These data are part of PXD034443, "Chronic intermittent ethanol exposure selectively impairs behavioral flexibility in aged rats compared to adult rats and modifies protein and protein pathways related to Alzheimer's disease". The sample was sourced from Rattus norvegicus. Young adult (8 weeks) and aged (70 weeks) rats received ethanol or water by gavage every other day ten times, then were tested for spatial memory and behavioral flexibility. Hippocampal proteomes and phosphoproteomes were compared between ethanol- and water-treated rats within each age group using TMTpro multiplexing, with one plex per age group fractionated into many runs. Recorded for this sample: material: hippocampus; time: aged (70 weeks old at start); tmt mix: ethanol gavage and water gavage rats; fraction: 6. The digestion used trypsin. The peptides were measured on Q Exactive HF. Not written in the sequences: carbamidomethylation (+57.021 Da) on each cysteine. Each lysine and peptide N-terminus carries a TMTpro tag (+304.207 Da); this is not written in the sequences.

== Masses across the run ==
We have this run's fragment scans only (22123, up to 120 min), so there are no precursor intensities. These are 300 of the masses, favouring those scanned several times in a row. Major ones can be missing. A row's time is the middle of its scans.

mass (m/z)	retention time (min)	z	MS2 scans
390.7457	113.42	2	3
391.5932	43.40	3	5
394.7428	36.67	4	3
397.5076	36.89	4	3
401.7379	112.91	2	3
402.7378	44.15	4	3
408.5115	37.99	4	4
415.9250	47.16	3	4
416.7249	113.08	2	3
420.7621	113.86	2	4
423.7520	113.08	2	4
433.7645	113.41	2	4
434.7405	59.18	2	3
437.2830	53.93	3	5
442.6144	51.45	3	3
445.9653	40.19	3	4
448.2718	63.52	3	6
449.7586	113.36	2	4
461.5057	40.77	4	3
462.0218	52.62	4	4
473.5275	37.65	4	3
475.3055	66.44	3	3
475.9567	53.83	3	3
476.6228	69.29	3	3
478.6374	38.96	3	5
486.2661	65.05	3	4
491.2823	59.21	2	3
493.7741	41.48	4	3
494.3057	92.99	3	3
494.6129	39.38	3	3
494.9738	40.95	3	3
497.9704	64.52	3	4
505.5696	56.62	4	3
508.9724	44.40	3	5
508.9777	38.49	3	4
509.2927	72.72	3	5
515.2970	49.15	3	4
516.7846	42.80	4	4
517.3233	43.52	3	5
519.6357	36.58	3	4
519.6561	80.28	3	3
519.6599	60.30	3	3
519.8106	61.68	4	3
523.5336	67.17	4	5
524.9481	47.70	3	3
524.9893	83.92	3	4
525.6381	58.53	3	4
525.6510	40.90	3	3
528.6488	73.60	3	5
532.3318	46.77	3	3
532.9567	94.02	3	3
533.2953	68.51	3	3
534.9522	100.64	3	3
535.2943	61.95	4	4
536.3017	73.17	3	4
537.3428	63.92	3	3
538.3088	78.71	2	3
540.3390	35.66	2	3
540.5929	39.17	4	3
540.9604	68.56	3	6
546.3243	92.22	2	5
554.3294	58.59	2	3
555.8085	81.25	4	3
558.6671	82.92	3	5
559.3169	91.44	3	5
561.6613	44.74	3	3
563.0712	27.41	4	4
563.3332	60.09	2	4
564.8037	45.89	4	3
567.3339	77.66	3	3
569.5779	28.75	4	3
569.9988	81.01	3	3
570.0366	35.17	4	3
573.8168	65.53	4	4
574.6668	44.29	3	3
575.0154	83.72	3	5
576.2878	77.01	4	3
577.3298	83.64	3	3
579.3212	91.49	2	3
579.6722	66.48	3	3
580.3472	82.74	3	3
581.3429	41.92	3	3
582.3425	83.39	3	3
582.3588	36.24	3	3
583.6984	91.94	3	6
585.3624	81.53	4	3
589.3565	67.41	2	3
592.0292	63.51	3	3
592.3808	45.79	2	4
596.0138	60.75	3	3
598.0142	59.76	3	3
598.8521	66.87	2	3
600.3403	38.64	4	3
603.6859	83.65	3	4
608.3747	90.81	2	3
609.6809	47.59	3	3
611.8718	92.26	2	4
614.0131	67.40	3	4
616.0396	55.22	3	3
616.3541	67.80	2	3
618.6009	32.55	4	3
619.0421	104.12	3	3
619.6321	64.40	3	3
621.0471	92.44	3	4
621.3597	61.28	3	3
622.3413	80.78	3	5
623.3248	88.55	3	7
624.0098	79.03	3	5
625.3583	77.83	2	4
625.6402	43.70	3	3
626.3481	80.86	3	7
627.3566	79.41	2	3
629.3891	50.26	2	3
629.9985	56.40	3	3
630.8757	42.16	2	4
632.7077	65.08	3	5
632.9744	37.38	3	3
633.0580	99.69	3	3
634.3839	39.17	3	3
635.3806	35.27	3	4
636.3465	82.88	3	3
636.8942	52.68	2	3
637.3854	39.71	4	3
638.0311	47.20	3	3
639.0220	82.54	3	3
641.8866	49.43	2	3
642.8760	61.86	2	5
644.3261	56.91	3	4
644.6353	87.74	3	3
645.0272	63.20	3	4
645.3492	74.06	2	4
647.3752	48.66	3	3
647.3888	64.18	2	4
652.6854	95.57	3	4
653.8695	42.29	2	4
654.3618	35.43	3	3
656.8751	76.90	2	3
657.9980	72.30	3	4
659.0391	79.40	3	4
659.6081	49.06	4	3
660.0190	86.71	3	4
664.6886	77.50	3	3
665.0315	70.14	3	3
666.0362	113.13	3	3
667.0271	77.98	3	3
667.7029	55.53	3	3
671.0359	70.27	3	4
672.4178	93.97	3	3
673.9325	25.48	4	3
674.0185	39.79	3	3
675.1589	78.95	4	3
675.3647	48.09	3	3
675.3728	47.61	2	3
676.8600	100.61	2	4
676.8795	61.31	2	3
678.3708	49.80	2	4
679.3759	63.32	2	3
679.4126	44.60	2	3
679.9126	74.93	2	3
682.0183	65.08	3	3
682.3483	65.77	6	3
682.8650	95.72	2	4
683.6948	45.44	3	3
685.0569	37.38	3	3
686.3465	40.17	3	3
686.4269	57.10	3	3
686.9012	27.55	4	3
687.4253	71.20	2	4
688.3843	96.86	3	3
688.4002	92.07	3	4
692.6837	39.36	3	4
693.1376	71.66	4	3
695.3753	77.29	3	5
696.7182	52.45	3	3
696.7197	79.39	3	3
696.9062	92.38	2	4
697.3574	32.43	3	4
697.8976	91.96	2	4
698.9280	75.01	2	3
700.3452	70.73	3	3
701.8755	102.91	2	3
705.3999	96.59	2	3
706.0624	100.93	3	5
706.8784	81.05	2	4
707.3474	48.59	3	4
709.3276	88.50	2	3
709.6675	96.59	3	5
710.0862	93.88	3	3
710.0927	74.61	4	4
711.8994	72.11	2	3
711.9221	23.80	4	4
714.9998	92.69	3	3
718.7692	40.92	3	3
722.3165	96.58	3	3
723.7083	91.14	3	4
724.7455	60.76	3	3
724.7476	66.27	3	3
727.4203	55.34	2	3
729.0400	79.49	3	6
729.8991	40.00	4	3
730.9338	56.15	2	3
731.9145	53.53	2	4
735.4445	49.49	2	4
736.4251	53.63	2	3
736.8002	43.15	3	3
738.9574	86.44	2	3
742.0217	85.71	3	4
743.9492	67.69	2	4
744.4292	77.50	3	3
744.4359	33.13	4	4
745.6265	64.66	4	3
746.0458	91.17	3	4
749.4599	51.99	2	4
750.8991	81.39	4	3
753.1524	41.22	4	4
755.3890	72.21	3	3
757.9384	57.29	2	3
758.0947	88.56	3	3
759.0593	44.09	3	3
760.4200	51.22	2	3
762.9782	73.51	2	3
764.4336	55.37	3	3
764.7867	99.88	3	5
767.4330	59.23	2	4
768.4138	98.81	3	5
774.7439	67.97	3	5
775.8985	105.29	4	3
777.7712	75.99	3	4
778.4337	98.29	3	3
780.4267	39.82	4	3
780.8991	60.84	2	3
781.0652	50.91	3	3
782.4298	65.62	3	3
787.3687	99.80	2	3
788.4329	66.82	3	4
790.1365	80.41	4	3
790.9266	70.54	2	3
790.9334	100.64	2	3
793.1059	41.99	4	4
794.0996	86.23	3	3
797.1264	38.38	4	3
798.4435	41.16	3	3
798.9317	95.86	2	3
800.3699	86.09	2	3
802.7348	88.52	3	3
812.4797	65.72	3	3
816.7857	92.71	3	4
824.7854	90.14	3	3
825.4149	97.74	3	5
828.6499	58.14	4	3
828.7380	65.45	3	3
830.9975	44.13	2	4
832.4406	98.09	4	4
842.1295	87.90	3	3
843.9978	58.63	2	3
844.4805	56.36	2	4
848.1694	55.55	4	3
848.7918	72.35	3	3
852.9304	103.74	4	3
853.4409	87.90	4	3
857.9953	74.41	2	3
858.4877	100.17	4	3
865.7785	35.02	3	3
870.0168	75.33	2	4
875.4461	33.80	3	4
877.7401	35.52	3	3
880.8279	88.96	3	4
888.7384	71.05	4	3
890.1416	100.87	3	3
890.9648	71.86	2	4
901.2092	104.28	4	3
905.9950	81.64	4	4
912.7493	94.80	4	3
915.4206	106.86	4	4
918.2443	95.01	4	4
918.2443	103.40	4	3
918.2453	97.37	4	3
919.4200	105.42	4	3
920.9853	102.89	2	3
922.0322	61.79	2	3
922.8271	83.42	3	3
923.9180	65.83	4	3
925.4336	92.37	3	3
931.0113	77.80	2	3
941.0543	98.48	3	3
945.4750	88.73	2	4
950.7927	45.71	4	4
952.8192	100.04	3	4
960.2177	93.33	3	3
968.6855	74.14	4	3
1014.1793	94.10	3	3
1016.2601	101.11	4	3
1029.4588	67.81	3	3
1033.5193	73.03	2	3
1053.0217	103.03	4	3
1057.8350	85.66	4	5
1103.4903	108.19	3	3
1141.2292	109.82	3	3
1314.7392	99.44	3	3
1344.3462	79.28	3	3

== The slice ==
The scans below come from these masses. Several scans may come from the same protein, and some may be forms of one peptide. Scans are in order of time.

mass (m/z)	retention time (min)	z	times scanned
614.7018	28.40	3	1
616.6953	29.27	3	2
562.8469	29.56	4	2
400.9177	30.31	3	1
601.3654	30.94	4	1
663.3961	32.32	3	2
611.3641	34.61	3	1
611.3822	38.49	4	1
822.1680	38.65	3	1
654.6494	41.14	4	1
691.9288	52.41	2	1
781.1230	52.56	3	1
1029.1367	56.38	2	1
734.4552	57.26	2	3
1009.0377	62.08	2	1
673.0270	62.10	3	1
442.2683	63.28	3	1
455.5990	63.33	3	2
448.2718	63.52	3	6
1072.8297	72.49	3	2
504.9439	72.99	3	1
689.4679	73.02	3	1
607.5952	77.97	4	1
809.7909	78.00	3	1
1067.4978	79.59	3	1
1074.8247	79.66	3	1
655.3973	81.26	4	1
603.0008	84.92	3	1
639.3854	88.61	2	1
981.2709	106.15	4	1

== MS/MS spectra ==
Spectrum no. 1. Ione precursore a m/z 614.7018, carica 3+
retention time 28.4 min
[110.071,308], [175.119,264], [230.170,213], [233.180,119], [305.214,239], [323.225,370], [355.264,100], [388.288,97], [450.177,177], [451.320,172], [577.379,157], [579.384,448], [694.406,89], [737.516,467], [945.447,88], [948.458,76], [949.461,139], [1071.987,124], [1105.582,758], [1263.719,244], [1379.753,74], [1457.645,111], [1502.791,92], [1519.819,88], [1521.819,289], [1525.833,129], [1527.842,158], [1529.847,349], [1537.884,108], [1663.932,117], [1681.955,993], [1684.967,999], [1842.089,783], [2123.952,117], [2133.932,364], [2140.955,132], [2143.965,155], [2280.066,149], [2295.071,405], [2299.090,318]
Candidate sequences:
#1 KPANEDQK	secure
Peak identities:
- 1842.089: p
- 1105.582: y7
- 737.516: b1
- 579.384: y2
- 1263.719: b6
- 305.214: tag ion
- 451.320: y1
- 694.406: y3

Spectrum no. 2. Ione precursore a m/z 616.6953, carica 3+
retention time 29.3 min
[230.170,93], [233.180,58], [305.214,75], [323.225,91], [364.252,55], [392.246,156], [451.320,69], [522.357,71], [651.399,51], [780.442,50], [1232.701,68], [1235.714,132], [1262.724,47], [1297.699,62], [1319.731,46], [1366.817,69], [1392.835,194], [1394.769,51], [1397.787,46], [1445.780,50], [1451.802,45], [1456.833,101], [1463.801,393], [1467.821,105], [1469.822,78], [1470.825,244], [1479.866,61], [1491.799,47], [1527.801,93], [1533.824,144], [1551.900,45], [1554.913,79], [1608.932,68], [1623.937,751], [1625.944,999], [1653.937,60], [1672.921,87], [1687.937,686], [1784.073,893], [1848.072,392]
Candidate sequences:
#1 SPM[Oxidation]KEEAK	probable
Peak identities:
- 1848.072: p
- 1392.835: y7-CH4SO
- 392.246: b1
- 1456.833: y7
- 305.214: tag ion
- 522.357: y2
- 451.320: y1
- 364.252: a1
- 651.399: y3
- 780.442: y4
- 1262.724: b6-CH4SO

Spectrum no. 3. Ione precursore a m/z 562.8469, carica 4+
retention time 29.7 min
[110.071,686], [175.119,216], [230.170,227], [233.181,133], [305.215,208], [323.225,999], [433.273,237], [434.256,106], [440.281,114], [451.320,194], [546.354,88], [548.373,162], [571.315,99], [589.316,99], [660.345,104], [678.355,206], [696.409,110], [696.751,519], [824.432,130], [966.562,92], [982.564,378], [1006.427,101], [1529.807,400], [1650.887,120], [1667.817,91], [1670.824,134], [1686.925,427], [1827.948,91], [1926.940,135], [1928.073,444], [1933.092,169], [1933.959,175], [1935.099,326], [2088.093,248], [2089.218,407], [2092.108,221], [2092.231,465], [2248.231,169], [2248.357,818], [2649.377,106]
Candidate sequences:
#1 ESKKDEAPK	probable
Peak identities:
- 2248.357: p
- 305.215: tag ion
- 451.320: y1
- 548.373: y2
- 434.256: b1

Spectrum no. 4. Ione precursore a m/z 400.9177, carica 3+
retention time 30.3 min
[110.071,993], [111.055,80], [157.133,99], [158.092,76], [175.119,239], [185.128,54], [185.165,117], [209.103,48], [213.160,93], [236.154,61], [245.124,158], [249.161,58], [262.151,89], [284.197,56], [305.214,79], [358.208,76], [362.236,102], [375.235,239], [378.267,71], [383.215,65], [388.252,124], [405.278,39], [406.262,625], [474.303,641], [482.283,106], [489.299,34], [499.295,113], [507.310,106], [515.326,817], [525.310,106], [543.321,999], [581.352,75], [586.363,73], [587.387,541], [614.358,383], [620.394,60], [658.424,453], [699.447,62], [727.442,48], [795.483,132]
Candidate sequences:
#1 TTIVVAHR	probable
#2 TTLVVAHR	outside chance
Peak identities, assuming the first:
- 110.071: Imm-H
- 406.262: b1
- 175.119: y1
- 795.483: y7
- 507.310: b2
- 482.283: y4
- 305.214: tag ion
- 158.092: y1-NH3
- 581.352: y5
- 378.267: a1
- 383.215: y3
- 620.394: b3
- 489.299: b2-H2O
Another precursor seems to contribute: THAIVISR, charge 3, m/z 400.92; its peaks: y2 262.151, y3 375.235, y4 474.303, b2 543.321, y5 587.387, b3 614.358, y6 658.424, b4 727.442

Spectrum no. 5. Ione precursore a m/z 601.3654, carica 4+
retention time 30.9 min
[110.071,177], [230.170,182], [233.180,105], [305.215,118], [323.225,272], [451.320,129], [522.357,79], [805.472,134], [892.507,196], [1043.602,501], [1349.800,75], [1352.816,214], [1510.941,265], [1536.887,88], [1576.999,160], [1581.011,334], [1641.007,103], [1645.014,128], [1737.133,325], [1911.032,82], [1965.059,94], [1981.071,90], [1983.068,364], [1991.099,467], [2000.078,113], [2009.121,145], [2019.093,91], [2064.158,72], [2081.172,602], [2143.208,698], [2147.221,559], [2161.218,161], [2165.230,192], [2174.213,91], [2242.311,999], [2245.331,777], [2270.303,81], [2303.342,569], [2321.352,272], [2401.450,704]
Candidate sequences:
#1 EKPKDSPGEAK	probable
Peak identities:
- 1510.941: b5
- 892.507: y6
- 805.472: y5
- 451.320: y1
- 305.215: tag ion
- 1536.887: y9
- 522.357: y2

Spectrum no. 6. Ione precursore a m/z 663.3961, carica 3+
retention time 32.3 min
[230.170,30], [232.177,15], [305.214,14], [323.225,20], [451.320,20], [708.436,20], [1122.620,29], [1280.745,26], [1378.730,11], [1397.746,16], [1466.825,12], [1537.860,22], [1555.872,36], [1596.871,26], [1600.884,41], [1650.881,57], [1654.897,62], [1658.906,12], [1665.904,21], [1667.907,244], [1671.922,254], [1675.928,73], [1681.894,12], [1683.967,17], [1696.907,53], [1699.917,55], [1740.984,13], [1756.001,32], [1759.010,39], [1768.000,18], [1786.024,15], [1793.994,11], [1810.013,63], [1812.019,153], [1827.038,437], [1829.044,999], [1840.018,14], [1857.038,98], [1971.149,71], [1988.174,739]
Candidate sequences:
#1 KEREEWAK	probable
Peak identities:
- 1988.174: p
- 1122.620: y6
- 1280.745: b5
- 1537.860: b7
- 708.436: y3
- 451.320: y1
- 305.214: tag ion
- 1466.825: b6

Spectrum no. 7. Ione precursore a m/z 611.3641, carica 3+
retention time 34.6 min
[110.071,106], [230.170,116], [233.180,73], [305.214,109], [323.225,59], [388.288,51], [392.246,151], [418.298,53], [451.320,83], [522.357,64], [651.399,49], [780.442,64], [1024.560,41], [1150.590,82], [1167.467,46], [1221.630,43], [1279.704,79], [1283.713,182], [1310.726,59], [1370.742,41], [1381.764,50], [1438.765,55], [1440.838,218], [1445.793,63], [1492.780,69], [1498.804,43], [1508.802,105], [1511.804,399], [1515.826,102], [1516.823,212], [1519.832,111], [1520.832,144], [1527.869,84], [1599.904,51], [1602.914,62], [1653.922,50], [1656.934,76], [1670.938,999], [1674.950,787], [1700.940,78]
Relative to scan 2, the neutral mass is about 15.99 Da lighter. Shared peaks include that scan's b1, y1, y2, y3 and y4. Moved by the same mass: scan 2's y7 to 1440.838.
Candidate sequences:
#1 SPMKEEAK	probable
Peak identities:
- 1440.838: y7
- 392.246: b1
- 305.214: tag ion
- 451.320: y1
- 780.442: y4
- 522.357: y2
- 1310.726: b6
- 1381.764: b7
- 651.399: y3

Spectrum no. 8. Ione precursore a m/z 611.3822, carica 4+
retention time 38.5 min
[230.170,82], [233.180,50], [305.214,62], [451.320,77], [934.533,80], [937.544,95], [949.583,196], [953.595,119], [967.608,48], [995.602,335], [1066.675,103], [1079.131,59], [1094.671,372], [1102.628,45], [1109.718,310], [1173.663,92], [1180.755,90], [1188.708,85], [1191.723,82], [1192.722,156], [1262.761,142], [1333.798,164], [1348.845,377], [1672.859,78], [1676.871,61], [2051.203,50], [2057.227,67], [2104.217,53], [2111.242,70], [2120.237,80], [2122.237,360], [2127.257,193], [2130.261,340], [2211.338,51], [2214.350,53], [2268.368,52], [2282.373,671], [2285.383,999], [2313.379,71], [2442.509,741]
Candidate sequences:
#1 KEEVPAAPEKK	secure
Peak identities:
- 2442.509: p
- 1348.845: y7
- 1094.671: b4
- 995.602: b3
- 1109.718: y4
- 1333.798: b7
- 1262.761: b6
- 1066.675: a4
- 1180.755: y5
- 1191.723: b5
- 451.320: y1
- 305.214: tag ion
- 967.608: a3

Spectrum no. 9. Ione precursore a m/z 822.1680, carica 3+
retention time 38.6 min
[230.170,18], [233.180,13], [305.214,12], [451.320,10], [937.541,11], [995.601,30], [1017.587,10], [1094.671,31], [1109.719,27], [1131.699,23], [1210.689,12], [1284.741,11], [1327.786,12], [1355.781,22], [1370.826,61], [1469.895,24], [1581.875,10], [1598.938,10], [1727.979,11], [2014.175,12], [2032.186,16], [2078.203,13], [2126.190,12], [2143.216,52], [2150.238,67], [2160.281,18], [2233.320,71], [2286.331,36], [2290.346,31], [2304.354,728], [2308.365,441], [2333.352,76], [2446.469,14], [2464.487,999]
Candidate sequences: no confident match

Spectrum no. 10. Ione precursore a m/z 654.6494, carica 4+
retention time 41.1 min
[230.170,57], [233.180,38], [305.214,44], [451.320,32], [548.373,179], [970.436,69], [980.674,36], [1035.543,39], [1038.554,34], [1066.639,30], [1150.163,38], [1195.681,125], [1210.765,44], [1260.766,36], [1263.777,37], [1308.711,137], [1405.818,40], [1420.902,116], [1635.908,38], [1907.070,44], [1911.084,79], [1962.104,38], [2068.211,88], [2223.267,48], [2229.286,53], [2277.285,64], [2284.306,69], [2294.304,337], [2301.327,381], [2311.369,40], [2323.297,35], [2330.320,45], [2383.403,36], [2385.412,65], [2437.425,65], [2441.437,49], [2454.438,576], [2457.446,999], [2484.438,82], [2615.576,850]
Candidate sequences:
#1 AEEKEPLTEKPK	probable
Peak identities:
- 2615.576: p
- 548.373: y2
- 1195.681: b5
- 1420.902: y7
- 2068.211: b10
- 305.214: tag ion
- 1210.765: y5
- 1405.818: b7
- 1635.908: b9
- 980.674: y3
- 451.320: y1
- 1066.639: b4

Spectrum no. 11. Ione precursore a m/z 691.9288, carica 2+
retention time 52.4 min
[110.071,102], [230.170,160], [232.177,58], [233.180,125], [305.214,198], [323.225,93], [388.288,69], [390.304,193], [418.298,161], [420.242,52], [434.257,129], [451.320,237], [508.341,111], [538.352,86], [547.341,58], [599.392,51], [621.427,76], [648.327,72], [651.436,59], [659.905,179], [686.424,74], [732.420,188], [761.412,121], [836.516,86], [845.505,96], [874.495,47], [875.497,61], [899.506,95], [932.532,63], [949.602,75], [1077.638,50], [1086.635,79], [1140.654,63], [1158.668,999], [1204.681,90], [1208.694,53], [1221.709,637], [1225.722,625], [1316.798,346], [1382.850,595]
Candidate sequences:
#1 ELGQLSK	secure
Peak identities:
- 1382.850: p
- 451.320: y1
- 305.214: tag ion
- 732.420: b4
- 434.257: b1
- 845.505: b5
- 538.352: y2
- 836.516: y5
- 949.602: y6
- 932.532: b6
- 651.436: y3
- 547.341: b2
Another precursor seems to contribute: DNNLLGK, charge 2, m/z 691.42; its peaks: y2 508.341, y3 621.427, b3 648.327, b4 761.412, b5 874.495

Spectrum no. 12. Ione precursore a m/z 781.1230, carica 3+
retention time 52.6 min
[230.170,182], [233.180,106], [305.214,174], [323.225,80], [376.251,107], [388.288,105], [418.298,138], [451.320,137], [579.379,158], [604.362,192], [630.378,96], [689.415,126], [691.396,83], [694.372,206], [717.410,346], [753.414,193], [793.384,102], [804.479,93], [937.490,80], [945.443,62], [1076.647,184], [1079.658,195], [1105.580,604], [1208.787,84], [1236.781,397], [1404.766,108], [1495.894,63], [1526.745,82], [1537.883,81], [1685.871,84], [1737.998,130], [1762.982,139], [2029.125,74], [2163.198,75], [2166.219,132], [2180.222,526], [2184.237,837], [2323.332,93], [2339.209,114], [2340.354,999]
Relative to scan 1, this peptide measures about 499.26 Da heavier. The peaks in common include scan 1's y1, y2 and y7. Moved by the same mass: that scan's b1 to 1236.781 (b6 here), b6 to 1762.982 (b11 here).
Candidate sequences:
#1 ALDSLKPANEDQK	secure
Peak identities:
- 1105.580: y7
- 1236.781: b6
- 604.362: b3
- 305.214: tag ion
- 579.379: y2
- 1762.982: b11
- 451.320: y1
- 1737.998: y10
- 376.251: b1
- 804.479: b5
- 1208.787: a6
- 691.396: b4
- 1537.883: y8
- 937.490: y5

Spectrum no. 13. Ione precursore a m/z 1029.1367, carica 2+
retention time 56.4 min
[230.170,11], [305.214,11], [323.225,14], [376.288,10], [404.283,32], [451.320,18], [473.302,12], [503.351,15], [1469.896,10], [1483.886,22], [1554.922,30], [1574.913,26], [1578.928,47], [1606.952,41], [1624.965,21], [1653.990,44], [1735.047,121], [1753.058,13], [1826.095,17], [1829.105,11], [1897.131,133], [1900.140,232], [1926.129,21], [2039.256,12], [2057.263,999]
Candidate sequences: no confident match

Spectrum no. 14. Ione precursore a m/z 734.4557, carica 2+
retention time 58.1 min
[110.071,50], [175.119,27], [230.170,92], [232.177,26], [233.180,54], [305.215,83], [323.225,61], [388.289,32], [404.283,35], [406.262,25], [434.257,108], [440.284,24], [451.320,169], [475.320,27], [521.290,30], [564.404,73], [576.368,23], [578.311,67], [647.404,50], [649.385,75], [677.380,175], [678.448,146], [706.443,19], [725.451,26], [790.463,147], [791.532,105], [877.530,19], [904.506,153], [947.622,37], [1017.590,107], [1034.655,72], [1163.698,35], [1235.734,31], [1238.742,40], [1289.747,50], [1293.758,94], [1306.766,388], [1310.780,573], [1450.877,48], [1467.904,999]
Candidate sequences:
#1 ESGVINLK	secure
Peak identities:
- 1467.904: p
- 677.380: b4
- 451.320: y1
- 904.506: b6
- 790.463: b5
- 678.448: y3
- 434.257: b1
- 1017.590: b7
- 791.532: y4
- 305.215: tag ion
- 649.385: a4
- 564.404: y2
- 1034.655: y7
- 578.311: b3
- 947.622: y6
- 521.290: b2
- 725.451: p-H2O^2+
- 406.262: a1
- 440.284: internal VINL

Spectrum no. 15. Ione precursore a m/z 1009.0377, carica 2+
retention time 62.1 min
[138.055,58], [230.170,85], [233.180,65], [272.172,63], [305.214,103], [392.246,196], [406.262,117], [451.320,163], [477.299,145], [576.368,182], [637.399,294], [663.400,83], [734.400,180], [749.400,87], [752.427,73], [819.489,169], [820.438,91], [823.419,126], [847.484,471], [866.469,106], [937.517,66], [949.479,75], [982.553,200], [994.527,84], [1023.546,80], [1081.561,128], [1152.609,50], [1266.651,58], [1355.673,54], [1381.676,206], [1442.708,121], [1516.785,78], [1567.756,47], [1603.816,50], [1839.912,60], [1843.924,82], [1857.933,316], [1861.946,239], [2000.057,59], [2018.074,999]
Candidate sequences:
#1 TAVSCLSQNDWK	secure
Peak identities:
- 637.399: y2
- 576.368: b3
- 451.320: y1
- 477.299: b2
- 1081.561: y6
- 406.262: b1
- 866.469: y4
- 305.214: tag ion
- 994.527: y5
- 663.400: b4
- 1023.546: b7
- 752.427: y3

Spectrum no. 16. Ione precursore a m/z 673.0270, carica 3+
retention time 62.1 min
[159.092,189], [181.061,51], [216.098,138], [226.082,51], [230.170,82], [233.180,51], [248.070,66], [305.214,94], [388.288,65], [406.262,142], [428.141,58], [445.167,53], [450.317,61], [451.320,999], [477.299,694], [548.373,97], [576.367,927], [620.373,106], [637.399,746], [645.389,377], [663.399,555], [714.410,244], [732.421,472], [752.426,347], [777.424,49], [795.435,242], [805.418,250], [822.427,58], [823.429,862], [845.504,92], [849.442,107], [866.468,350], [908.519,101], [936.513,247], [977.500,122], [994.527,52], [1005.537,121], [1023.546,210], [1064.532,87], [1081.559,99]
Same neutral mass as scan 15, at another charge and at about the same time. Shared peaks include that scan's b4, b7, y1, y2, y3, y4, y5 and y6.
Candidate sequences:
#1 TAVSCLSQNDWK	secure
Peak identities:
- 451.320: y1
- 576.367: b3
- 823.429: b5
- 637.399: y2
- 477.299: b2
- 663.399: b4
- 645.389: b4-H2O
- 866.468: y4
- 752.426: y3
- 805.418: b5-H2O
- 936.513: b6
- 795.435: a5
- 1023.546: b7
- 159.092: Imm-W
- 406.262: b1
- 216.098: internal SQ
- 977.500: y5-NH3
- 1005.537: b7-H2O
- 849.442: y4-NH3
- 620.373: y2-NH3
- 908.519: a6
- 1081.559: y6
- 548.373: a3
- 305.214: tag ion
- 1064.532: y6-NH3
- 248.070: internal SC
- 445.167: internal SQND
- 994.527: y5

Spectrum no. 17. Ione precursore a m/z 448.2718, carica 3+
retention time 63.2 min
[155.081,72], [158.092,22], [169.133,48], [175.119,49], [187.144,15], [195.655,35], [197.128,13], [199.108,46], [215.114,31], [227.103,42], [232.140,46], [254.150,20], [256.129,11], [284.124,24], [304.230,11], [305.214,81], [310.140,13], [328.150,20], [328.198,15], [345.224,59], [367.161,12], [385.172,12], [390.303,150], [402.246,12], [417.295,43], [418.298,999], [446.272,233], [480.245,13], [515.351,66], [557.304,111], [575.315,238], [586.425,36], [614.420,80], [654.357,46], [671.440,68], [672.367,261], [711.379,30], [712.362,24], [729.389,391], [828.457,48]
Candidate sequences:
#1 IPVGPETLGR	secure
Peak identities:
- 418.298: b1
- 729.389: y7
- 672.367: y6
- 575.315: y5
- 446.272: y4
- 390.303: a1
- 557.304: y5-H2O
- 305.214: tag ion
- 614.420: b3
- 155.081: internal GP
- 671.440: b4
- 515.351: b2
- 345.224: y3
- 175.119: y1
- 828.457: y8
- 169.133: internal PV-CO
- 232.140: y2
- 199.108: internal PE-CO
- 654.357: y6-H2O
- 227.103: internal PE
- 586.425: a3
- 215.114: y2-NH3
- 711.379: y7-H2O
- 284.124: internal GPE
- 712.362: y7-NH3
- 158.092: y1-NH3
- 254.150: internal PVG
- 328.150: internal PET
- 328.198: y3-NH3
- 480.245: internal PVGPE
- 310.140: internal PET-H2O
- 197.128: internal PV
- 385.172: internal GPET

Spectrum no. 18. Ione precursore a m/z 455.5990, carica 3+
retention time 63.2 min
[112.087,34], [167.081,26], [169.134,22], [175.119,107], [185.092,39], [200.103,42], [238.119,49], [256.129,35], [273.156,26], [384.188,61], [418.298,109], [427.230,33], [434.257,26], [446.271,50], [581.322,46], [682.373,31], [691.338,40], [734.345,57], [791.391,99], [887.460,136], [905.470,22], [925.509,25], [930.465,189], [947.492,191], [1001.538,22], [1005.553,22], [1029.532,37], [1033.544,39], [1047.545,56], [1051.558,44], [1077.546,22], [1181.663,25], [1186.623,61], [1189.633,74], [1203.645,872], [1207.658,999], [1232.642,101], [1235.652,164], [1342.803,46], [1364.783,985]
Candidate sequences:
#1 IPVGPETLGR with a sodium ion in place of a proton (+21.982 Da) (unlocalised)	uncertain
Peak identities:
- 1364.783: p
- 947.492: y9
- 930.465: y9-NH3
- 418.298: b1
- 175.119: y1
- 734.345: y7-NH3
- 446.271: y4
- 112.087: Imm-R-NH3

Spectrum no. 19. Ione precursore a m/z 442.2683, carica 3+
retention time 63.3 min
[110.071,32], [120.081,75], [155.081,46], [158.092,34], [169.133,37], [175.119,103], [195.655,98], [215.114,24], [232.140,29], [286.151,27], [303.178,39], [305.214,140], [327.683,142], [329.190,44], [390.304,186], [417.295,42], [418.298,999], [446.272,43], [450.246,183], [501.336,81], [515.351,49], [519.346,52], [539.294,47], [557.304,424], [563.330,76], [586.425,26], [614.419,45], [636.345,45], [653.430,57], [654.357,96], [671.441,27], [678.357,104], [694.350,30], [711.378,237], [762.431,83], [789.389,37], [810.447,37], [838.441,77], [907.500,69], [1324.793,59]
Relative to scan 17, the neutral mass is about 18.01 Da lighter. Recurring here: that scan's b1, b2, b3, b4, y1, y2 and y4. Moved by the same mass: scan 17's y5 to 557.304, y6 to 654.357, y7 to 711.378, y8 to 810.447.
Candidate sequences:
#1 IPVGPE[Dehydrated]TLGR	probable
Peak identities:
- 418.298: b1
- 557.304: y5
- 711.378: y7
- 390.304: a1
- 327.683: y6^2+
- 305.214: tag ion
- 175.119: y1
- 654.357: y6
- 907.500: y9
- 1324.793: p
- 653.430: b4-H2O
- 515.351: b2
- 539.294: y5-H2O
- 155.081: internal GP
- 614.419: b3
- 636.345: y6-H2O
- 446.272: y4
- 810.447: y8
- 158.092: y1-NH3
- 694.350: y7-NH3
- 232.140: y2
- 671.441: b4
- 586.425: a3
- 215.114: y2-NH3

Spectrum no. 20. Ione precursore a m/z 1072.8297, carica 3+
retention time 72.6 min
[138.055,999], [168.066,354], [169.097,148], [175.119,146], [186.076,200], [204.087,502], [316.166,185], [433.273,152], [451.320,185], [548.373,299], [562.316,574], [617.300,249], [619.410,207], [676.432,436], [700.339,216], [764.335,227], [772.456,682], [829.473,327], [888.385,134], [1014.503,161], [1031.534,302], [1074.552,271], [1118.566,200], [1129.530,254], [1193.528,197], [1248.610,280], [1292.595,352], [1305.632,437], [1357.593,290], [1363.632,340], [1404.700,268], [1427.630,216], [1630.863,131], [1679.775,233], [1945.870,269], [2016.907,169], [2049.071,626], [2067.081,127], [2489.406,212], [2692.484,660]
Candidate sequences:
#1 QEPLGSDSEGVNCLAYDEAIM[Oxidation]AQQDR	probable
Peak identities:
- 772.456: b4
- 562.316: b2
- 829.473: b5
- 1031.534: b7
- 617.300: y5
- 764.335: y6
- 700.339: y6-CH4SO
- 1118.566: b8
- 1014.503: b7-NH3
- 433.273: b1
- 175.119: y1

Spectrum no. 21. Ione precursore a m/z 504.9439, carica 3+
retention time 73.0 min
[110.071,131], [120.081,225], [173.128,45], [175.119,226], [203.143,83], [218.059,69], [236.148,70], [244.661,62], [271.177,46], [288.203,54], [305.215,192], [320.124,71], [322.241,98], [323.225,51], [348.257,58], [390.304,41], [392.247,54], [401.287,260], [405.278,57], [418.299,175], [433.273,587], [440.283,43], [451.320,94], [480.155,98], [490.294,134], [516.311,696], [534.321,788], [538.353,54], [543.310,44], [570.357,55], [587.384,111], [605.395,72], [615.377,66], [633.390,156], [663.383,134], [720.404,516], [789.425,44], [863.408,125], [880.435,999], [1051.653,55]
Candidate sequences:
#1 QTVCGFDLLR	secure
Peak identities:
- 880.435: y7
- 534.321: b2
- 516.311: y4
- 433.273: b1
- 720.404: y6
- 401.287: y3
- 175.119: y1
- 120.081: Imm-F
- 305.215: tag ion
- 633.390: b3
- 663.383: y5
- 863.408: y7-NH3
- 480.155: internal CGFD
- 605.395: a3
- 320.124: internal GFD
- 218.059: internal CG
- 615.377: b3-H2O
- 405.278: a1
- 288.203: y2
- 271.177: y2-NH3

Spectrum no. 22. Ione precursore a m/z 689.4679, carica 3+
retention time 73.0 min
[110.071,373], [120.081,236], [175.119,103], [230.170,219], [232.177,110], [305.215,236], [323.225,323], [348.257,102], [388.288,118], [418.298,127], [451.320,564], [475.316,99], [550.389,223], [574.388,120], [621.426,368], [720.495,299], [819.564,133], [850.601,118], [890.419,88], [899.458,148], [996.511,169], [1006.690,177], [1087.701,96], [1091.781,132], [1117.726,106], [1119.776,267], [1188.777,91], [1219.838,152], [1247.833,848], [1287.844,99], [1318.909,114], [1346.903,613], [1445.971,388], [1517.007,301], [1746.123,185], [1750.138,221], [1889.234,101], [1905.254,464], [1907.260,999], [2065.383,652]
Candidate sequences:
#1 LKVGLQVVAVK	secure
Peak identities:
- 1247.833: b6
- 1346.903: b7
- 451.320: y1
- 1445.971: b8
- 621.426: y3
- 1517.007: b9
- 720.495: y4
- 1119.776: b5
- 305.215: tag ion
- 550.389: y2
- 1006.690: b4
- 1219.838: a6
- 819.564: y5
- 1091.781: a5
- 418.298: b1
- 850.601: b2
- 1318.909: a7
- 1117.726: y8

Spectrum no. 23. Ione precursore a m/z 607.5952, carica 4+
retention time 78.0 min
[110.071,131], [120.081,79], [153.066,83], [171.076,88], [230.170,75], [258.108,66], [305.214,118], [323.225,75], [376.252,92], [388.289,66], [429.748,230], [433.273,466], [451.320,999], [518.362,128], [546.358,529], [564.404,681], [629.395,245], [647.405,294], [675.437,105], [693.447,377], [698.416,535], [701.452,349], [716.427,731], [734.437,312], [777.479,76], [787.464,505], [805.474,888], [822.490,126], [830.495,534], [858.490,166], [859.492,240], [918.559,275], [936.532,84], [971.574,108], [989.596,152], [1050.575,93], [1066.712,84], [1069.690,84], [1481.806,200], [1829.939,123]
Candidate sequences:
#1 AGITSALASSTLNNEELK	secure
Peak identities:
- 451.320: y1
- 805.474: b6
- 716.427: b5-H2O
- 564.404: y2
- 546.358: b3
- 787.464: b6-H2O
- 433.273: b2
- 693.447: y3
- 734.437: b5
- 647.405: b4
- 918.559: b7
- 629.395: b4-H2O
- 989.596: b8
- 518.362: a3
- 822.490: y4
- 305.214: tag ion
- 675.437: y3-H2O
- 1050.575: y6
- 376.252: b1
- 936.532: y5
- 777.479: a6

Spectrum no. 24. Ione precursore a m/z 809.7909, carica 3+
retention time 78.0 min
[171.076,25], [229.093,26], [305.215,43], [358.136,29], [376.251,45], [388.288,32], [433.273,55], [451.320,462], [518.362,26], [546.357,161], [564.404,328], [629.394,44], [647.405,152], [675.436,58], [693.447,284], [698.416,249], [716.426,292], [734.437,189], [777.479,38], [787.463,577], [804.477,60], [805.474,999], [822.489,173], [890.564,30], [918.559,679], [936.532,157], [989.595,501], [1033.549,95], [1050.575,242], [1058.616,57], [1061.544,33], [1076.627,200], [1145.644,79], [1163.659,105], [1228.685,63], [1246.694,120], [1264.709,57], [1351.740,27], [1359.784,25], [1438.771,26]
The same neutral mass as scan 23, in a different charge state and at about the same time. The peaks in common include that scan's b7, b8, y1, y2, y3, y4, y5 and y6.
Candidate sequences:
#1 AGITSALASSTLNNEELK	secure
Peak identities:
- 805.474: b6
- 918.559: b7
- 787.463: b6-H2O
- 989.595: b8
- 451.320: y1
- 564.404: y2
- 716.426: b5-H2O
- 693.447: y3
- 1050.575: y6
- 1076.627: b9
- 734.437: b5
- 822.489: y4
- 546.357: b3
- 936.532: y5
- 647.405: b4
- 1246.694: b11-H2O
- 1163.659: b10
- 1033.549: y6-NH3
- 1145.644: b10-H2O
- 804.477: y4-H2O
- 675.436: y3-H2O
- 1058.616: b9-H2O
- 1264.709: b11
- 433.273: b2
- 376.251: b1
- 629.394: b4-H2O
- 305.215: tag ion
- 777.479: a6
- 890.564: a7
- 358.136: internal NNE
- 1351.740: y9
- 1438.771: y10
- 518.362: a3
- 229.093: internal NN
- 1359.784: b12-H2O

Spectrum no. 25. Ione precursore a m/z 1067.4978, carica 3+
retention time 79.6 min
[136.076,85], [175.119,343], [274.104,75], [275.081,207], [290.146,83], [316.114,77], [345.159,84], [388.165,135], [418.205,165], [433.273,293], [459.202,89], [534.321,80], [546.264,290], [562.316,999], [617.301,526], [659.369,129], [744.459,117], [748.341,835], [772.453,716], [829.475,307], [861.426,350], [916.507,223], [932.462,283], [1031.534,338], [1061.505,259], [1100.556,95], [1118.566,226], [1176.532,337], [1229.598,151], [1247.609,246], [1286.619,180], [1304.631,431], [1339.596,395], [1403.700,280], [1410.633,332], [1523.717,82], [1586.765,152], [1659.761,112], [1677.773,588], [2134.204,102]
Compared with scan 20, the neutral mass is about 16.00 Da lighter. Shared peaks include scan 20's b1, b2, b4, b5, b7, b8, y1 and y5. Shifted by that mass: scan 20's y6 to 748.341.
Candidate sequences:
#1 QEPLGSDSEGVNCLAYDEAIMAQQDR	secure
Peak identities:
- 562.316: b2
- 748.341: y6
- 772.453: b4
- 1677.773: b13
- 617.301: y5
- 1304.631: b10
- 1339.596: y11
- 861.426: y7
- 175.119: y1
- 1031.534: b7
- 1176.532: y10
- 1410.633: y12
- 829.475: b5
- 433.273: b1
- 546.264: y4
- 932.462: y8
- 1403.700: b11
- 1061.505: y9
- 1247.609: b9
- 1118.566: b8
- 916.507: b6
- 275.081: internal NC
- 1286.619: b10-H2O
- 418.205: y3
- 1229.598: b9-H2O
- 388.165: internal NCL
- 659.369: b3
- 744.459: a4
- 1659.761: b13-H2O
- 1100.556: b8-H2O
- 459.202: internal NCLA
- 136.076: Imm-Y
- 345.159: internal CLA
- 290.146: y2
- 1523.717: y13
- 534.321: a2
- 316.114: internal DEA
- 274.104: internal SEG

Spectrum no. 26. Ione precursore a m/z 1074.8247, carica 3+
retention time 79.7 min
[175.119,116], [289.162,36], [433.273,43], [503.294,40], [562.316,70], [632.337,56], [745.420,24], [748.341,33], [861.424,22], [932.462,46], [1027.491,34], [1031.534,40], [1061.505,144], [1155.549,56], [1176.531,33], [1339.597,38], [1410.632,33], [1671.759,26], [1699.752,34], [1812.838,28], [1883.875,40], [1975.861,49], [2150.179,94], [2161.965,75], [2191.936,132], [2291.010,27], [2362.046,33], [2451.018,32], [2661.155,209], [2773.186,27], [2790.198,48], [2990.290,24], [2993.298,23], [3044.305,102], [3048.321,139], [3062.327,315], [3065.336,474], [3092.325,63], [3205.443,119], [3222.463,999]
Against scan 25, the neutral mass is about 21.98 Da heavier. Recurring here: scan 25's y1, y6, y7, y8, y9, y10, y11 and y12. Moved by the same mass: that scan's b13 to 1699.752.
Candidate sequences:
#1 QEPLGSDSEGVNCLAYDEAIMAQQDR with a sodium ion in place of a proton (+21.982 Da); the site is not settled	probable
Peak identities:
- 3222.463: p
- 2661.155: y24
- 1061.505: y9
- 2191.936: y19
- 175.119: y1
- 2161.965: b17
- 562.316: b2
- 2790.198: y25
- 932.462: y8
- 433.273: b1
- 1883.875: b15
- 1031.534: b7
- 1339.597: y11
- 1699.752: b13
- 748.341: y6
- 1176.531: y10
- 2362.046: b19
- 1410.632: y12
- 2451.018: y22
- 1812.838: b14
- 2773.186: y25-NH3
- 2291.010: b18
- 1671.759: a13
- 861.424: y7

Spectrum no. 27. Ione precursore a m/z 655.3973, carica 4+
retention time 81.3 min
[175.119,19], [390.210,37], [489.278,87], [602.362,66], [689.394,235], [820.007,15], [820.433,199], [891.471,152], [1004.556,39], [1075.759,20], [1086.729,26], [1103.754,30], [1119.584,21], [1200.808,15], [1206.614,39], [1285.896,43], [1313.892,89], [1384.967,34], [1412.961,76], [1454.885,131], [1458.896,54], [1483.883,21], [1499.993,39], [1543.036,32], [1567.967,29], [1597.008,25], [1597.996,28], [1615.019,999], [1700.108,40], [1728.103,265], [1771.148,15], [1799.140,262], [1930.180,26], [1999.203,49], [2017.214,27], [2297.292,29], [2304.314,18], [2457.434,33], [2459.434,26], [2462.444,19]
Candidate sequences:
#1 RKPIPLVSDLAMSLVQSR	secure
Peak identities:
- 1615.019: b9
- 1728.103: b10
- 1799.140: b11
- 689.394: y6
- 820.433: y7
- 891.471: y8
- 1313.892: b6
- 489.278: y4
- 1412.961: b7
- 602.362: y5
- 1999.203: b13-H2O
- 1285.896: a6
- 1700.108: a10
- 1004.556: y9
- 1206.614: y11
- 1499.993: b8
- 390.210: y3
- 1384.967: a7
- 1103.754: b4
- 1597.996: b9-NH3
- 2017.214: b13
- 1086.729: b4-NH3
- 1930.180: b12
- 1597.008: b9-H2O
- 1119.584: y10
- 1075.759: a4
- 175.119: y1
- 1771.148: a11
- 1200.808: b5

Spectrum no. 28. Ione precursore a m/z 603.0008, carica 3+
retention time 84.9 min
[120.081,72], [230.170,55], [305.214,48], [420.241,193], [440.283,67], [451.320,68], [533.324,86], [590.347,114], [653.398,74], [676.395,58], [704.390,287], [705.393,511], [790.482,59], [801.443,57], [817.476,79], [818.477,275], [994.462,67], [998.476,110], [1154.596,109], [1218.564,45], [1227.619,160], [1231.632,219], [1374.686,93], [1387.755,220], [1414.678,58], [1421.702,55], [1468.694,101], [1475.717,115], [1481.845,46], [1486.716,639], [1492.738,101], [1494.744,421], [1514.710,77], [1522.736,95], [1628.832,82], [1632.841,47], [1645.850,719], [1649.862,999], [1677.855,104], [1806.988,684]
Candidate sequences:
#1 DIGNIISDAMK + a sodium ion in place of a proton (+21.982 Da) (site open)	probable
Peak identities:
- 1806.988: p
- 704.390: b4
- 1387.755: y10
- 420.241: b1
- 590.347: b3
- 1154.596: b8
- 533.324: b2
- 817.476: b5
- 653.398: y3
- 451.320: y1
- 676.395: a4
- 305.214: tag ion

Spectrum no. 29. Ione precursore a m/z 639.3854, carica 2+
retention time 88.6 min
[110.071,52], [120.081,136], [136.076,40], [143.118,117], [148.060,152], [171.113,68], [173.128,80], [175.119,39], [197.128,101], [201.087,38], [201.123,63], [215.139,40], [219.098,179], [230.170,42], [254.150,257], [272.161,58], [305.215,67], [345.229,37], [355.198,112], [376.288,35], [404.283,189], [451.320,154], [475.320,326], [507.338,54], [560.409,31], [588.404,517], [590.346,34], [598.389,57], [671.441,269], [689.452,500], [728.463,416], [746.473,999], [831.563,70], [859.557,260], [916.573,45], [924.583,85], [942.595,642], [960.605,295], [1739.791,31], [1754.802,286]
Candidate sequences:
#1 VALTGLTVAE	secure
Peak identities:
- 746.473: b5
- 942.595: b7-H2O
- 588.404: b3
- 689.452: b4
- 728.463: b5-H2O
- 475.320: b2
- 960.605: b7
- 671.441: b4-H2O
- 859.557: b6
- 254.150: internal LTG-H2O
- 404.283: b1
- 219.098: y2
- 148.060: y1
- 143.118: internal GL-CO
- 197.128: internal LT-H2O
- 173.128: internal TV-CO
- 831.563: a6
- 171.113: internal GL
- 305.215: tag ion
- 201.123: internal TV
- 272.161: internal LTG
- 215.139: internal LT
- 201.087: y2-H2O
- 376.288: a1
- 560.409: a3

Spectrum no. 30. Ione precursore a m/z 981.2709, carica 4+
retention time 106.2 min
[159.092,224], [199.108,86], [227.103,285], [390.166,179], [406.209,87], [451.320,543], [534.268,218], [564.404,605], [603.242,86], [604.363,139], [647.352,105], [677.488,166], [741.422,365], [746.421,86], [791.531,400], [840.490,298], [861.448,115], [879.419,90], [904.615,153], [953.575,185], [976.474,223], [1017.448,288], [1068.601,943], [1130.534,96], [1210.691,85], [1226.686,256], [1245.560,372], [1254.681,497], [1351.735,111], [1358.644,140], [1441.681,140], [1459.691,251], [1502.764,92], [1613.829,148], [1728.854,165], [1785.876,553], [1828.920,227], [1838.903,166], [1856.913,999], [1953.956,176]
Candidate sequences:
#1 EGIHVLDWPFDDGAPPPNQIVDDWLNLLK	secure
Peak identities:
- 1856.913: b14
- 1068.601: b7
- 564.404: y2
- 1785.876: b13
- 451.320: y1
- 1254.681: b8
- 791.531: y4
- 741.422: b4
- 840.490: b5
- 1226.686: a8
- 1828.920: a14
- 159.092: Imm-W
- 534.268: internal PPPNQ
- 953.575: b6
- 1953.956: b15
- 1838.903: b14-H2O
- 677.488: y3
- 1728.854: b12
- 904.615: y5
- 1613.829: b11
- 604.363: b3
- 1351.735: b9
- 647.352: internal PPPNQI
- 406.209: internal PPPN
- 603.242: internal PFDDGA

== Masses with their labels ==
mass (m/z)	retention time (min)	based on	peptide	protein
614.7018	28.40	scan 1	KPANEDQK	Hspd1
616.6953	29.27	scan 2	SPM[Oxidation]KEEAK	Nefh
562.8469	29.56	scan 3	ESKKDEAPK	Nefh
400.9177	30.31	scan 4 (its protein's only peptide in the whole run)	TTIVVAHR	Abcb6 (rests on one peptide)
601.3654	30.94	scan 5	EKPKDSPGEAK	Nefh
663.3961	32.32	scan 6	KEREEWAK	Uqcrb
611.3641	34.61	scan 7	SPMKEEAK	Nefh
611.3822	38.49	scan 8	KEEVPAAPEKK	Nefh
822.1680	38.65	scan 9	unlabelled	-
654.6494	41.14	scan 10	AEEKEPLTEKPK	Nefh
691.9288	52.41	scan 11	ELGQLSK	Unc13a (or a close relative)
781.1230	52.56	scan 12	ALDSLKPANEDQK	Hspd1
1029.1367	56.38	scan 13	unlabelled	-
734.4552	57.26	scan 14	ESGVINLK	Atp5f1b
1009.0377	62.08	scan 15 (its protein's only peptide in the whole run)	TAVSCLSQNDWK	Dcun1d1 (rests on one peptide)
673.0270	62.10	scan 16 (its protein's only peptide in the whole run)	TAVSCLSQNDWK	Dcun1d1 (rests on one peptide)
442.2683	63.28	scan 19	IPVGPE[Dehydrated]TLGR	Atp5f1b
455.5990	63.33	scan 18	IPVGPETLGR plus a sodium ion in place of a proton (+21.982 Da), site not determined (only a guess)	Atp5f1b, if the peptide is right
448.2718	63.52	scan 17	IPVGPETLGR	Atp5f1b
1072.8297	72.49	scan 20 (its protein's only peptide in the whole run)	QEPLGSDSEGVNCLAYDEAIM[Oxidation]AQQDR	Otub1 (rests on one peptide)
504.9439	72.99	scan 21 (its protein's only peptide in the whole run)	QTVCGFDLLR	Ppip5k1 (rests on one peptide)
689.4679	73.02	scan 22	LKVGLQVVAVK	Hspd1
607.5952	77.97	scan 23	AGITSALASSTLNNEELK	Unc13a
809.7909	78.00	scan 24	AGITSALASSTLNNEELK	Unc13a
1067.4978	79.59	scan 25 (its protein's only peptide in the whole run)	QEPLGSDSEGVNCLAYDEAIMAQQDR	Otub1 (rests on one peptide)
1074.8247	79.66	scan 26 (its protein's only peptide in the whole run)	QEPLGSDSEGVNCLAYDEAIMAQQDR plus a sodium ion in place of a proton (+21.982 Da), site not determined	Otub1 (rests on one peptide)
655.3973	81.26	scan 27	RKPIPLVSDLAMSLVQSR	Unc13a
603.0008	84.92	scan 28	DIGNIISDAMK with a sodium ion in place of a proton (+21.982 Da) (unlocalised)	Hspd1
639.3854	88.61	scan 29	VALTGLTVAE	Atp5f1b
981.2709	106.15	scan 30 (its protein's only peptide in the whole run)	EGIHVLDWPFDDGAPPPNQIVDDWLNLLK	Ptp4a2 (rests on one peptide)

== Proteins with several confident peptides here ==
- Scans 1, 12, 22 and 28: 4 peptides of 60 kDa heat shock protein, mitochondrial (Hspd1, P63039). These scans cover residues 181-191, 291-301 and 450-462 of its 573 residues.
- Scans 2, 3, 5, 7, 8 and 10: 5 peptides of Neurofilament heavy polypeptide (Nefh, P16884). These scans cover residues 808-815, 909-917, 924-942 and 993-1003 of its 1072 residues.
- Scans 11, 23, 24 and 27: 3 peptides of Protein unc-13 homolog A (Unc13a, Q62768). These scans cover residues 510-527, 529-546 and 1448-1454 of its 1735 residues. 1 of the peptides could also come from a close relative.
- Scans 14, 17, 19 and 29: 3 peptides of ATP synthase F(1) complex catalytic subunit beta, mitochondrial (Atp5f1b, P10719). These scans cover residues 134-143, 252-259 and 282-291 of its 529 residues. Scan 18 may belong here too.